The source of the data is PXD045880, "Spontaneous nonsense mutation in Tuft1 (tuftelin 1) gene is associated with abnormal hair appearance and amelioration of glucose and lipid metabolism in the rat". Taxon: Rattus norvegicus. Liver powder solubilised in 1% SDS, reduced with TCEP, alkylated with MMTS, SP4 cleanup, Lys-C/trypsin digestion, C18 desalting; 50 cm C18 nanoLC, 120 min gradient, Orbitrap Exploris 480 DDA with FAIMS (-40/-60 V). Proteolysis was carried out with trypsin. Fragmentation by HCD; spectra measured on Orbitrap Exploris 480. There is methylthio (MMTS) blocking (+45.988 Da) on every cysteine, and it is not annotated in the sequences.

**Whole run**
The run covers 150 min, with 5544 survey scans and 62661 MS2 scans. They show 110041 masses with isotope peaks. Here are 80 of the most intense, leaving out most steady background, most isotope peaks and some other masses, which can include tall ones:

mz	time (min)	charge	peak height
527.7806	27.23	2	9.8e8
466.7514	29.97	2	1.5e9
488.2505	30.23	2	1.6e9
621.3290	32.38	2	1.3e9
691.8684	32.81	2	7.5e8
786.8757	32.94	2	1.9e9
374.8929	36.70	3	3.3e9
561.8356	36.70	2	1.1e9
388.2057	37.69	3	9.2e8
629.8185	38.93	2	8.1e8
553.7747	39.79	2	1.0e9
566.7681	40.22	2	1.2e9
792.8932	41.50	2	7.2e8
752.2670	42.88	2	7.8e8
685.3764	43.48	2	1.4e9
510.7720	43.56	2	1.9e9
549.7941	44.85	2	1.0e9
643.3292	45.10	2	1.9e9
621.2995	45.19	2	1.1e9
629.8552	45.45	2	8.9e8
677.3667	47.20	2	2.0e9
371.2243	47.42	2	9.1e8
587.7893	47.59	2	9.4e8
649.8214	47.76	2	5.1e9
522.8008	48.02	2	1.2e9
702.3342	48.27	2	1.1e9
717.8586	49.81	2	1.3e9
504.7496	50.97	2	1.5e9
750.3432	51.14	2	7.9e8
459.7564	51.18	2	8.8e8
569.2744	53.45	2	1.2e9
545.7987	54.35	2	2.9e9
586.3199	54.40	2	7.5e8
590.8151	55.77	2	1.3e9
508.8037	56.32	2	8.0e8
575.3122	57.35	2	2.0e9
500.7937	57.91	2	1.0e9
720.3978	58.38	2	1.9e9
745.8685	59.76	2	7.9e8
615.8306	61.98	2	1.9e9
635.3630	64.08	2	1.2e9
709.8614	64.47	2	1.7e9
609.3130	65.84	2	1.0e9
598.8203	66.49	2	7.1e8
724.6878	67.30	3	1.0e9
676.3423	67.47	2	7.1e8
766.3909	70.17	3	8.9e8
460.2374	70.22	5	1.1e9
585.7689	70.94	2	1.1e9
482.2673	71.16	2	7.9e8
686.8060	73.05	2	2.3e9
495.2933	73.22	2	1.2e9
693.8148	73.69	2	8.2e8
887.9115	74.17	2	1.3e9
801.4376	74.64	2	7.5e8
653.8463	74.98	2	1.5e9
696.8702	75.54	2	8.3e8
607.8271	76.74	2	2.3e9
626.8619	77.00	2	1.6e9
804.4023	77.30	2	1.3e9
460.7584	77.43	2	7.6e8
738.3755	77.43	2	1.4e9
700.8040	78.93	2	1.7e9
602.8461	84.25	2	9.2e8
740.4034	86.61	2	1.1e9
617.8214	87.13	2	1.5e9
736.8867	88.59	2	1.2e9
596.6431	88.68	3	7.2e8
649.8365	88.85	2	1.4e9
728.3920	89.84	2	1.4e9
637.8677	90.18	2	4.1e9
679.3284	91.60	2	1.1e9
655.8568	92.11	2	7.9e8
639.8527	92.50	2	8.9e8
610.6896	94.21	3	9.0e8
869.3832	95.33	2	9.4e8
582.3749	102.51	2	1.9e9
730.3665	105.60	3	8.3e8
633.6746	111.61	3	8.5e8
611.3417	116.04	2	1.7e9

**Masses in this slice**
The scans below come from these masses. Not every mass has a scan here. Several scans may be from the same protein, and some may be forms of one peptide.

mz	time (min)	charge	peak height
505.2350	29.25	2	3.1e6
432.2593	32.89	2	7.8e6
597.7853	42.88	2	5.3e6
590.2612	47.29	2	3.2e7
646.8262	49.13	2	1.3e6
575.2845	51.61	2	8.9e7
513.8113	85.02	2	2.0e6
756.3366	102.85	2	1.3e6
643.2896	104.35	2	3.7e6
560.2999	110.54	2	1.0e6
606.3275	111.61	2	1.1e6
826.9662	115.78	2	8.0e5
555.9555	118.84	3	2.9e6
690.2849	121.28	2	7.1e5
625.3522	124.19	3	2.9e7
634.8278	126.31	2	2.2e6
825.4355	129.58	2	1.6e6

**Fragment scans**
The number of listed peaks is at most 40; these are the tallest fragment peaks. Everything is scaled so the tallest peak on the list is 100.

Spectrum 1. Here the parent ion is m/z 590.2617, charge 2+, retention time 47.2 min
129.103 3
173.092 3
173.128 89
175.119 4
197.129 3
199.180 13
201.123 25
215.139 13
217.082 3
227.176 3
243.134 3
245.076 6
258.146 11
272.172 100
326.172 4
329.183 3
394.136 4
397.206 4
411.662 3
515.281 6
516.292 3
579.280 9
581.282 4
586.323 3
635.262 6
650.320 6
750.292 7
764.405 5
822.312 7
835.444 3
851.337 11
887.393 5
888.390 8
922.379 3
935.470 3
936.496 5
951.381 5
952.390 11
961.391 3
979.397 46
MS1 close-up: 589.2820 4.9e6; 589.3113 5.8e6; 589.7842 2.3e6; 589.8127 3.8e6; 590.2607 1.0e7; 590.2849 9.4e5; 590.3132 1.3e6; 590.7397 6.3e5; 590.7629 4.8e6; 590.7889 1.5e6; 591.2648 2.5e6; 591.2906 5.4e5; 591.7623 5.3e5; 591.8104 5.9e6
Peaks accounted for: y1 at 175.119 | y2 at 272.172 | y5 at 635.262 | y6 at 750.292 | y7 at 851.337 | y8 at 922.379 | y9 at 979.397 | b2 at 201.123 | b3 at 258.146 | b4 at 329.183 | y9-H2O at 961.391 | a2 at 173.128 | int AT at 173.092 | int TD at 217.082
Interpretation: TVGATDCVDPR - 0.99
Source protein: Alcohol dehydrogenase 1 (Adh1c, A0A0G2JW98)

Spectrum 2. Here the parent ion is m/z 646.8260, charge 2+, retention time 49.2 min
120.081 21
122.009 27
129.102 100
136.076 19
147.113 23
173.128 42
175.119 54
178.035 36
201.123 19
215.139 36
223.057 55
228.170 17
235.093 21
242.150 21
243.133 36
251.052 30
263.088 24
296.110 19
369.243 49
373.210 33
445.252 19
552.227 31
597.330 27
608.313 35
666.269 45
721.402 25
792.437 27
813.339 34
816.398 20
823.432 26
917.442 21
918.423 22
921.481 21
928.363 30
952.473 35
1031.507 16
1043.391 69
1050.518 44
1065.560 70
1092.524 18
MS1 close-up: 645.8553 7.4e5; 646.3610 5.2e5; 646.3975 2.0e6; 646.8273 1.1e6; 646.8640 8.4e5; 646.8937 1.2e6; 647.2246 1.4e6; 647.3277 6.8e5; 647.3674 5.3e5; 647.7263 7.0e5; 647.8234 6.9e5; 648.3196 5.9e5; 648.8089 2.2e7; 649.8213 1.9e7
Peaks accounted for: y1 at 175.119 | y4 at 445.252 | y5 at 608.313 | y6 at 721.402 | y7 at 792.437 | y8 at 921.481 | y9 at 1050.518 | b2 at 243.133 | a2 at 215.139 | immonium Y at 136.076
Interpretation: LEEEALYAAQR - 0.99
Source protein: Adaptor-related protein complex 1 associated regulatory protein (Ap1ar, F1M9P0)
Apparently also in the isolation window: CTDDFNGAQCK [z=2] - y1 at 147.113 | b2 at 251.052 | y2 at 296.110 | y5 at 552.227 | y6 at 666.269 | y7 at 813.339 | y8 at 928.363 | y9 at 1043.391

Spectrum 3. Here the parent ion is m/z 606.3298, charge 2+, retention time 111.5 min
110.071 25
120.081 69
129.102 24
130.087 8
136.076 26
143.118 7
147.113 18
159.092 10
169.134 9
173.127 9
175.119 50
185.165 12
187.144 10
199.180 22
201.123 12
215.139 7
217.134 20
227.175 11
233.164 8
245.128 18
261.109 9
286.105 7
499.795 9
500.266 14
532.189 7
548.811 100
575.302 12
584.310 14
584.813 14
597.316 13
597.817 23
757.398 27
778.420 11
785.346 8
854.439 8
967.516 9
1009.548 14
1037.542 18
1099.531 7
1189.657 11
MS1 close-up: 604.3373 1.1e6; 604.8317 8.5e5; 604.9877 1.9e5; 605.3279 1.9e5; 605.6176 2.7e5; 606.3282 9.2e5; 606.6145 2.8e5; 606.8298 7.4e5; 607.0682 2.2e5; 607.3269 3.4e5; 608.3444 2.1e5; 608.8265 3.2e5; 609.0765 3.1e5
Peaks accounted for: y1 at 175.119 | y4 at 500.266 | y6 at 757.398 | y7 at 854.439 | b6 at 584.310 | b10 at 1037.542 | y2-NH3 at 245.128 | a10 at 1009.548 | prec-H2O(2+) at 597.316 | prec-NH3(2+) at 597.817 | immonium H at 110.071
Interpretation: KASAPEKTHSR - 0.80
Source protein: Zinc finger protein 707-like 1 (Zfp707l1, A0A8I6AH96), if the peptide is right

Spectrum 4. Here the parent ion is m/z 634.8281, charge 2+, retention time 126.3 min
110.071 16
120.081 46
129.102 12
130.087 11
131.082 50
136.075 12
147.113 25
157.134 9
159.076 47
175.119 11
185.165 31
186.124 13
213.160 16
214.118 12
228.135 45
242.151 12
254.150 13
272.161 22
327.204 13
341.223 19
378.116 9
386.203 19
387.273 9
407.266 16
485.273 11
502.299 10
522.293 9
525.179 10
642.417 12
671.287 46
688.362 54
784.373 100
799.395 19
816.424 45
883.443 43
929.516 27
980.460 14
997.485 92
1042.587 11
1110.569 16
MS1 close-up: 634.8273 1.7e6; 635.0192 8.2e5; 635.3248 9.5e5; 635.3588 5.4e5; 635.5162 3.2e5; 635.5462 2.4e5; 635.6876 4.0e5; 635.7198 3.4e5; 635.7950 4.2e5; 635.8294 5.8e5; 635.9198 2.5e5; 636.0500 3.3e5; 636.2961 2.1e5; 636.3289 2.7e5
Peaks accounted for: y1 at 147.113 | y3 at 407.266 | y4 at 522.293 | y5 at 671.287 | y6 at 784.373 | y7 at 883.443 | y8 at 997.485 | y9 at 1110.569 | b2 at 159.076 | b3 at 272.161 | b4 at 386.203 | b5 at 485.273 | y1-H2O at 129.102 | y1-NH3 at 130.087 | y8-NH3 at 980.460 | b3-H2O at 254.150 | a2 at 131.082 | int VL-CO at 185.165 | int NV-CO at 186.124 | int VL at 213.160 | int NV at 214.118 | int IN at 228.135 | int INV at 327.204 | int LCD at 378.116 | immonium F at 120.081
Interpretation: SAINVLCDFLK - 0.99
Source protein: 2'-5'-oligoadenylate synthase 1A (Oas1a, Q05961)
Apparently also in the isolation window: GTLGGLFSQILQGEDIVR [z=3] - y1 at 175.119 | y3 at 387.273 | y4 at 502.299 | y6 at 688.362 | y7 at 816.424 | y9 at 1042.587

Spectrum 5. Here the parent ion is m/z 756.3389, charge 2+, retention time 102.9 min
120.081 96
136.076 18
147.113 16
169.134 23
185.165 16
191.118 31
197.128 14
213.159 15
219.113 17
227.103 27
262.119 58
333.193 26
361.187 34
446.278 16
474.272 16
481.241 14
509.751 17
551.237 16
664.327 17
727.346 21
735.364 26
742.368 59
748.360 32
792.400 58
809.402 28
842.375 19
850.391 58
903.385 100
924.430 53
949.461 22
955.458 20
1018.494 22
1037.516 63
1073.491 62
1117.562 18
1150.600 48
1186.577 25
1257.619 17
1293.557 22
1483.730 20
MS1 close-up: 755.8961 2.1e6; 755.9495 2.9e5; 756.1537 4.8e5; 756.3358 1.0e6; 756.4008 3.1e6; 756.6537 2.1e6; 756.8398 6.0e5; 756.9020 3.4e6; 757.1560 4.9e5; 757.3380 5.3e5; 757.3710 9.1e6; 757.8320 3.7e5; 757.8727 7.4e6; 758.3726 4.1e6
Peaks accounted for: y4 at 551.237 | y5 at 664.327 | y6 at 735.364 | y7 at 850.391 | y8 at 949.461 | y11 at 1293.557 | b2 at 219.113 | a2 at 191.118 | immonium F at 120.081
Interpretation: AFDNDVDALCNLR - 0.99
Source protein: Propionyl-CoA carboxylase beta chain, mitochondrial (Pccb, P07633)

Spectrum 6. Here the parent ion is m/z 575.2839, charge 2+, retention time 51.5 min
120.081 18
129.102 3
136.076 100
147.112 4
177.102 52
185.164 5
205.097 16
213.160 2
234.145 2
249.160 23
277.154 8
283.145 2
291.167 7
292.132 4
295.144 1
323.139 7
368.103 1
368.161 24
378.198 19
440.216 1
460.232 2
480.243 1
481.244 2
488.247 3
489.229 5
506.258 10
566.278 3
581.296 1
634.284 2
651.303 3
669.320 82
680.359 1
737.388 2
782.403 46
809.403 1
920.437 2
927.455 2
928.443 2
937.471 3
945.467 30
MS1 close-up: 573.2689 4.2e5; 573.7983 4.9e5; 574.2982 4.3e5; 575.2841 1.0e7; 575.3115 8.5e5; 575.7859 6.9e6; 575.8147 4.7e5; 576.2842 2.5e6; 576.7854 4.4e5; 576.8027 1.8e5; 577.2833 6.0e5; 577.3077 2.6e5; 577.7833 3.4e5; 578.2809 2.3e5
Peaks accounted for: y1 at 147.112 | y2 at 234.145 | y3 at 291.167 | y4 at 378.198 | y5 at 506.258 | y6 at 669.320 | y7 at 782.403 | y8 at 945.467 | b2 at 205.097 | b3 at 368.161 | b4 at 481.244 | y1-H2O at 129.102 | y5-H2O at 488.247 | y5-NH3 at 489.229 | y8-H2O at 927.455 | y8-NH3 at 928.443 | a2 at 177.102 | prec-H2O(2+) at 566.278 | int YI-CO at 249.160 | int YI at 277.154 | int YQ at 292.132 | int YIY at 440.216 | immonium F at 120.081 | immonium Y at 136.076
Interpretation: GFYIYQSGSK - 0.99
Source protein: Trifunctional enzyme subunit alpha, mitochondrial (Hadha, Q64428)

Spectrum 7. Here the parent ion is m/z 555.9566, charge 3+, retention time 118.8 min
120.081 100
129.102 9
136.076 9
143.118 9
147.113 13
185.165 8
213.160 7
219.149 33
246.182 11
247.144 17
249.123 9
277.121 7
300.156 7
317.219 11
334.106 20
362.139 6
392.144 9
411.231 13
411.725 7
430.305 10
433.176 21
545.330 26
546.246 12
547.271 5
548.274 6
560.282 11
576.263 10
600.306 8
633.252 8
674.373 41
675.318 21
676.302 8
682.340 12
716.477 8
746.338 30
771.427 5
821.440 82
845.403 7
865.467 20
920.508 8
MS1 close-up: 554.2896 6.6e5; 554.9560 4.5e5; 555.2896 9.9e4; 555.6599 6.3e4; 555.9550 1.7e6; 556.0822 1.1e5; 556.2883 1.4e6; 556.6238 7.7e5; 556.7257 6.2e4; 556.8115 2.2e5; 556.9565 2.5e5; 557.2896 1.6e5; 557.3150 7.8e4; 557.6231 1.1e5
Peaks accounted for: y1 at 147.113 | y2 at 246.182 | y3 at 317.219 | y4 at 430.305 | y5 at 545.330 | y6 at 674.373 | y7 at 821.440 | y8 at 920.508 | b3 at 334.106 | b4 at 433.176 | b7 at 746.338 | b8 at 845.403 | y1-H2O at 129.102 | b7-CH4SO at 682.340 | int VI-CO at 185.165 | int VI at 213.160 | int VF-CO at 219.149 | int VF at 247.144 | int FE-CO at 249.123 | int FE at 277.121 | int EAV at 300.156 | int DM[Oxidation]V at 362.139 | int FED at 392.144 | immonium F at 120.081
Interpretation: ADM[Oxidation]VIEAVFEDLAVK - 0.99
Source protein: Trifunctional enzyme subunit alpha, mitochondrial (Hadha, Q64428)

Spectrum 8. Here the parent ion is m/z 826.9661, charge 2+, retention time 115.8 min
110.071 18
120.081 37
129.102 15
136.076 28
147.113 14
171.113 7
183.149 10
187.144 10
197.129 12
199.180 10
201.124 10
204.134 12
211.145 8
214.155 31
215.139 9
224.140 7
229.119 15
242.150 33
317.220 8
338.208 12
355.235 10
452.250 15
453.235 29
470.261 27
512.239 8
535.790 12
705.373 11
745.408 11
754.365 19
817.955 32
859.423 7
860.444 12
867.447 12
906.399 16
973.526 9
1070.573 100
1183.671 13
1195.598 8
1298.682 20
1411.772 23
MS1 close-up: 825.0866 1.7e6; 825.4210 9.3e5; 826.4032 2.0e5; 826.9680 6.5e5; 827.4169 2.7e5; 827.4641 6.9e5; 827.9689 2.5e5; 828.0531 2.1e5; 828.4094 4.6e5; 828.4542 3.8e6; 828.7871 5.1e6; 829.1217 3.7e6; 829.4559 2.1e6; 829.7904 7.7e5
Peaks accounted for: y1 at 147.113 | y2 at 204.134 | y3 at 317.220 | y7 at 745.408 | y8 at 860.444 | y9 at 973.526 | y10 at 1070.573 | y10(2+) at 535.790 | y11 at 1183.671 | y12 at 1298.682 | y13 at 1411.772 | b2 at 242.150 | b3 at 355.235 | b4 at 470.261 | y1-H2O at 129.102 | b2-H2O at 224.140 | b3-NH3 at 338.208 | b4-H2O at 452.250 | b4-NH3 at 453.235 | a2 at 214.155 | prec-H2O(2+) at 817.955 | int IG at 171.113 | int LP-CO at 183.149 | int LD-CO at 201.124 | int LP at 211.145 | int LD at 229.119 | int PLDAD at 512.239
Interpretation: QLLDLPLDADLEIGK - 0.99
Source protein: Centromere/kinetochore protein zw10 homolog (Zw10, Q4V8C2)

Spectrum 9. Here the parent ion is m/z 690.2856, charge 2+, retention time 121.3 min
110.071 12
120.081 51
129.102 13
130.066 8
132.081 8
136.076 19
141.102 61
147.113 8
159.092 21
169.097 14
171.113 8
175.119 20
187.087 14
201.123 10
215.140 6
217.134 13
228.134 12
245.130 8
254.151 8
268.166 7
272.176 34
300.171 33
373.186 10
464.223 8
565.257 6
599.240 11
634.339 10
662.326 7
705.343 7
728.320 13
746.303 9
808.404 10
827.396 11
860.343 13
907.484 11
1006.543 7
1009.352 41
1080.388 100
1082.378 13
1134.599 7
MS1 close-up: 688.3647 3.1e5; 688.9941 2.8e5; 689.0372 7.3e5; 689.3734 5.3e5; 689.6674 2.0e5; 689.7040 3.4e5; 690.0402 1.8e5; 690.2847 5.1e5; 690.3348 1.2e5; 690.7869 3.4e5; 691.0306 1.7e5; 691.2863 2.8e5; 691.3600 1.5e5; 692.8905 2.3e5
Peaks accounted for: y1 at 175.119 | y4 at 599.240 | y7 at 1009.352 | y8 at 1080.388 | b2 at 300.171 | a2 at 272.176 | immonium F at 120.081 | immonium W at 159.092
Interpretation: LWACNFCFQR - 0.99
Source protein: Protein transport protein SEC23 (Sec23b, A0A8I5ZKS5)

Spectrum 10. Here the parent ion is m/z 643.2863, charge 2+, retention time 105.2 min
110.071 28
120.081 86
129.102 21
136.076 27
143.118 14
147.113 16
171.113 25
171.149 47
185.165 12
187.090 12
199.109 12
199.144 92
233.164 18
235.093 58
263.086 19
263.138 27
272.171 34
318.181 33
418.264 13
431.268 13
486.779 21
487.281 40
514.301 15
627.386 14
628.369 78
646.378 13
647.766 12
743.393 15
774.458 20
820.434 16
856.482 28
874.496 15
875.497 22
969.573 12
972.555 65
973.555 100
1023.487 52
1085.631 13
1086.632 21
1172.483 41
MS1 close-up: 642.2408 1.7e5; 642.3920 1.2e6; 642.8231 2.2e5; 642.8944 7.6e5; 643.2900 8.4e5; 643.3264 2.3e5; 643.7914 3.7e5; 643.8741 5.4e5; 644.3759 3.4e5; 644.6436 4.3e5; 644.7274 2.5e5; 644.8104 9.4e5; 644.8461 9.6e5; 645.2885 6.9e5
Peaks accounted for: y1 at 147.113 | y4 at 418.264 | y6 at 646.378 | y8 at 874.496 | y9 at 1023.487 | y10 at 1172.483 | b2 at 263.086 | y1-H2O at 129.102 | y6-H2O at 628.369 | y8-H2O at 856.482 | a2 at 235.093
Interpretation: ICCDLEVLASK - 0.99
Source protein: Propionyl-CoA carboxylase beta chain, mitochondrial (Pccb, P07633)
Apparently also in the isolation window: VVLPTFILEPR [z=2] - b2 at 199.144 | y2 at 272.171 | y4 at 514.301 | y5 at 627.386 | y7 at 875.497 | y8 at 972.555 | y9 at 1085.631

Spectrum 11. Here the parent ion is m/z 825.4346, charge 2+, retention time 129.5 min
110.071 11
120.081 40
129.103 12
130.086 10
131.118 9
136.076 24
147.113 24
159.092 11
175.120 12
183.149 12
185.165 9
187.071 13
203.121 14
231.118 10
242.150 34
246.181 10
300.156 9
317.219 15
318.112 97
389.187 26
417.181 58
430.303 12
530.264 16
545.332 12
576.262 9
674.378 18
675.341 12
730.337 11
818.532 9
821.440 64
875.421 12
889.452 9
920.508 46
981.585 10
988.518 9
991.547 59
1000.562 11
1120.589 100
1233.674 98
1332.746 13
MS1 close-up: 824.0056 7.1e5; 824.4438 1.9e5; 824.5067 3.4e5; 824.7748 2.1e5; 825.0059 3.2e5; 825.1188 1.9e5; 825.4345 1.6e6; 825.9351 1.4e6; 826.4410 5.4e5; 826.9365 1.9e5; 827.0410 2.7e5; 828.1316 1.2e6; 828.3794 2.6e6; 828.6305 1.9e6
Compared with scan 7, the neutral mass is about 15.99 Da lighter. Shared peaks include scan 7's y1, y2, y3, y4, y5, y6, y7 and y8. Shifted by that mass: that scan's b3 to 318.112, b4 to 417.181, b7 to 730.337.
Peaks accounted for: y1 at 147.113 | y2 at 246.181 | y3 at 317.219 | y4 at 430.303 | y5 at 545.332 | y6 at 674.378 | y7 at 821.440 | y8 at 920.508 | y9 at 991.547 | y10 at 1120.589 | y11 at 1233.674 | y12 at 1332.746 | b2 at 187.071 | b3 at 318.112 | b4 at 417.181 | b5 at 530.264 | b7 at 730.337 | y1-H2O at 129.103 | y1-NH3 at 130.086 | a4 at 389.187 | int MV-CO at 203.121 | int MV at 231.118 | int EAV at 300.156 | immonium F at 120.081
Interpretation: ADMVIEAVFEDLAVK - 0.90
Source protein: Trifunctional enzyme subunit alpha, mitochondrial (Hadha, Q64428)

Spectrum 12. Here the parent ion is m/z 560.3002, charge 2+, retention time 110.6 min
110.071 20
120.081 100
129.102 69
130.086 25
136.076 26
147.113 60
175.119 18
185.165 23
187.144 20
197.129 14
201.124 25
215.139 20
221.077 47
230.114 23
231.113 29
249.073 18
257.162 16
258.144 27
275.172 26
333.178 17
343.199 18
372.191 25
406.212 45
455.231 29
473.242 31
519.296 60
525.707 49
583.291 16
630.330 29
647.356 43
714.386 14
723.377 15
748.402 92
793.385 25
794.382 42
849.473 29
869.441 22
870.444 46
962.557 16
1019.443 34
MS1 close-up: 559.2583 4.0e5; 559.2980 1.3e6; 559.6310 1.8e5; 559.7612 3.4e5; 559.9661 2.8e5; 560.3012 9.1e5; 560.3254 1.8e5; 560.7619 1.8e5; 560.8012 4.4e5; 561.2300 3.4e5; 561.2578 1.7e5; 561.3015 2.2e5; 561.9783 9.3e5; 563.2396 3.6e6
Peaks accounted for: y1 at 147.113 | y2 at 275.172 | y3 at 406.212 | y4 at 519.296 | y5 at 647.356 | y6 at 748.402 | b3 at 372.191 | b4 at 473.242 | b6 at 714.386 | y1-H2O at 129.102 | y1-NH3 at 130.086 | y2-H2O at 257.162 | y2-NH3 at 258.144 | y5-NH3 at 630.330 | b4-H2O at 455.231 | b5-H2O at 583.291 | a2 at 231.113 | int LT-CO at 187.144 | int LT-H2O at 197.129 | int LT at 215.139 | int TQ at 230.114 | int LTQ at 343.199 | immonium F at 120.081
Interpretation: [Gln->pyro-Glu]-QFLTQLMQK - 0.99
Source protein: Splicing factor 3A subunit 1 (Sf3a1, D3ZQM0)

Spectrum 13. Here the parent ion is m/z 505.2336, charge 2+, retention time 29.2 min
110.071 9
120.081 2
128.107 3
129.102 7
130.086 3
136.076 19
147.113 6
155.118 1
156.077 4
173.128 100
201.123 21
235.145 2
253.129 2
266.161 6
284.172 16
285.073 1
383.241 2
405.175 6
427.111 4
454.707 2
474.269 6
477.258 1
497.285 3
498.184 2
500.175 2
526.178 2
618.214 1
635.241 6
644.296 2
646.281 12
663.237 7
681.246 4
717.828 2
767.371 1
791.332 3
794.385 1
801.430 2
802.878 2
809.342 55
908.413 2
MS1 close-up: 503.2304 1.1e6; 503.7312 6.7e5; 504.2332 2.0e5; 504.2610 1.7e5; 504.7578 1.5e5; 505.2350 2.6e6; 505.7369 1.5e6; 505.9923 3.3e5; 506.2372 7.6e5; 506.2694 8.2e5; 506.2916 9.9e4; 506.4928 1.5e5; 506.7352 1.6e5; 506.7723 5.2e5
Peaks accounted for: y1 at 147.113 | y2 at 284.172 | y3 at 383.241 | y4 at 497.285 | y5 at 646.281 | y6 at 809.342 | y6(2+) at 405.175 | y7 at 908.413 | y7(2+) at 454.707 | b2 at 201.123 | y1-H2O at 129.102 | y1-NH3 at 130.086 | y2-H2O at 266.161 | a2 at 173.128 | int YCN at 427.111 | int CNVH at 500.175 | int VYCN at 526.178 | immonium H at 110.071 | immonium Y at 136.076
Interpretation: TVYCNVHK - 0.99
Source protein: Transcription intermediary factor 1-beta (Trim28, O08629)

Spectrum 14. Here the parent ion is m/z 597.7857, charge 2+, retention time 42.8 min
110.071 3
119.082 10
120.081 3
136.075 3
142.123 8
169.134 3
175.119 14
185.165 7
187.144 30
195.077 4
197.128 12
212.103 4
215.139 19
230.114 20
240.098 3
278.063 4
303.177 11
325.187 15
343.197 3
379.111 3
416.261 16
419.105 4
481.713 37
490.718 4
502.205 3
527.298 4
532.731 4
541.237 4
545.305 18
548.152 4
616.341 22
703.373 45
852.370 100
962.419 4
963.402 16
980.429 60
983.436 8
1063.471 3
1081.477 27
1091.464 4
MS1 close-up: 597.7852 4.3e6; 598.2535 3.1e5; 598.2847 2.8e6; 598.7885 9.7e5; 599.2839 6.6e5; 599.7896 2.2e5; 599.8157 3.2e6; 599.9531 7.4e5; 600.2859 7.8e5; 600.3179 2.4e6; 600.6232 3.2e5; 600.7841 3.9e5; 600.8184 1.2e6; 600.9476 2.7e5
Peaks accounted for: y1 at 175.119 | y2 at 303.177 | y3 at 416.261 | y4 at 545.305 | y5 at 616.341 | y6 at 703.373 | y7 at 852.370 | y8 at 980.429 | y8(2+) at 490.718 | y9 at 1081.477 | y9(2+) at 541.237 | b2 at 215.139 | b3 at 343.197 | y4-H2O at 527.298 | y8-H2O at 962.419 | y8-NH3 at 963.402 | y8-H2O(2+) at 481.713 | y9-H2O at 1063.471 | y9-NH3(2+) at 532.731 | b2-H2O at 197.128 | b3-H2O at 325.187 | a2 at 187.144 | int TQ-H2O at 212.103 | int TQ at 230.114 | int QC at 278.063 | int TQC at 379.111
Interpretation: ITQCSAEIQR - 0.99
Source protein: Syntaxin-7 (Stx7, O70257)

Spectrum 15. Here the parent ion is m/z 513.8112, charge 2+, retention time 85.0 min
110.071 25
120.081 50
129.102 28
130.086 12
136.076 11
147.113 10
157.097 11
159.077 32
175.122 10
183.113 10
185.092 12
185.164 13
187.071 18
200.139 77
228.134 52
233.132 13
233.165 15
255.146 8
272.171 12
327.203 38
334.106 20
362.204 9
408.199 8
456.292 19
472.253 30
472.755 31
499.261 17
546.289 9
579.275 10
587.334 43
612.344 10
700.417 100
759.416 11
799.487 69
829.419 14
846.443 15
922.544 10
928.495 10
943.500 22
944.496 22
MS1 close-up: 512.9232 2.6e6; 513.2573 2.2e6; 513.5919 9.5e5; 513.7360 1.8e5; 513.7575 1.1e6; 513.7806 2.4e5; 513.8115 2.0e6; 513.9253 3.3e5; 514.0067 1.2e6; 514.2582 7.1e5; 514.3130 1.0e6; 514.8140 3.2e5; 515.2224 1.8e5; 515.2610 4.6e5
Peaks accounted for: y1 at 175.122 | y2 at 272.171 | y4 at 456.292 | y5 at 587.334 | y6 at 700.417 | y7 at 799.487 | b2 at 228.134 | b3 at 327.203 | y2-NH3 at 255.146 | a2 at 200.139
Interpretation: NLVLMALPR - 0.99
Source protein: Solute carrier family 22 member 7 (Slc22a7, Q5RLM2)
Apparently also in the isolation window: DAM[Oxidation]LFPSFIHSQK [z=3] - y1 at 147.113 | b2 at 187.071 | b3 at 334.106 | y3 at 362.204 | y4 at 499.261 | y5 at 612.344 | y6 at 759.416 | y7 at 846.443 | y8 at 943.500

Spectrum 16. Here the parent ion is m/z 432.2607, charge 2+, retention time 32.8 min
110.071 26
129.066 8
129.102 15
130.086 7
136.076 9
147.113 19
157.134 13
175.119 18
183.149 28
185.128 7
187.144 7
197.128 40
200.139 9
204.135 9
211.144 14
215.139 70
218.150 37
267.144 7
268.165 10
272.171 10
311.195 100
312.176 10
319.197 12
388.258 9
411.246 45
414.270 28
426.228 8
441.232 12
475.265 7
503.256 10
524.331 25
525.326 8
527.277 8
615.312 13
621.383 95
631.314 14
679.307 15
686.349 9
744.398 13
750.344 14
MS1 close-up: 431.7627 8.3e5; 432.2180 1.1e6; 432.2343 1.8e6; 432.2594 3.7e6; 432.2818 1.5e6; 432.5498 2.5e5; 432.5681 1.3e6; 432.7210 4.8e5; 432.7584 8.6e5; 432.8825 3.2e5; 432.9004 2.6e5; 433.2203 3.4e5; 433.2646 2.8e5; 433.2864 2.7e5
Peaks accounted for: y1 at 175.119 | y2 at 312.176 | y3 at 411.246 | y4 at 524.331 | y5 at 621.383 | y5(2+) at 311.195 | a2 at 215.139 | int LP-CO at 183.149 | int LP at 211.144 | immonium H at 110.071
Interpretation: ELPIVHR - 0.60 / EIPIVHR - 0.30
These differ only by I and L, which have the same mass.
Source protein: LOC367586 protein (LOC367586, Q5M7V3) (or a close relative)

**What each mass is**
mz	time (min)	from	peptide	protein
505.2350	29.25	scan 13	TVYCNVHK	Trim28
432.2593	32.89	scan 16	ELPIVHR (I or L uncertain)	LOC367586 protein (Q5M7V3) (or a close relative)
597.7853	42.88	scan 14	ITQCSAEIQR	Stx7
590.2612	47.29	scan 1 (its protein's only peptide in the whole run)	TVGATDCVDPR	Adh1c (rests on one peptide)
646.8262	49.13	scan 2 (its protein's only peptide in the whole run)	LEEEALYAAQR	Ap1ar (rests on one peptide)
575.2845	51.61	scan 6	GFYIYQSGSK	Hadha
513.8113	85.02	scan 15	NLVLMALPR	Slc22a7
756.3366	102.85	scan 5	AFDNDVDALCNLR	Pccb
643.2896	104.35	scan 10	ICCDLEVLASK	Pccb
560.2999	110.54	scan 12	[Gln->pyro-Glu]-QFLTQLMQK	Sf3a1
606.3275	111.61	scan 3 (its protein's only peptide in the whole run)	KASAPEKTHSR (uncertain)	Zfp707l1, if the peptide is right (rests on one peptide)
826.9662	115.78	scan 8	QLLDLPLDADLEIGK	Zw10
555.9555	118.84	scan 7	ADM[Oxidation]VIEAVFEDLAVK	Hadha
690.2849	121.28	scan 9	LWACNFCFQR	Sec23b
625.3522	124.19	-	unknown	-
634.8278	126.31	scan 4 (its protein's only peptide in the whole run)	SAINVLCDFLK	Oas1a (rests on one peptide)
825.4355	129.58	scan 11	ADMVIEAVFEDLAVK	Hadha

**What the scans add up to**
- Scans 5 and 10: 2 peptides of Propionyl-CoA carboxylase beta chain, mitochondrial (Pccb, P07633). These scans cover residues 262-274 and 517-527 of its 541 residues.
- Scans 6, 7 and 11: 2 peptides of Trifunctional enzyme subunit alpha, mitochondrial (Hadha, Q64428). These scans cover residues 441-455 and 635-644 of its 763 residues.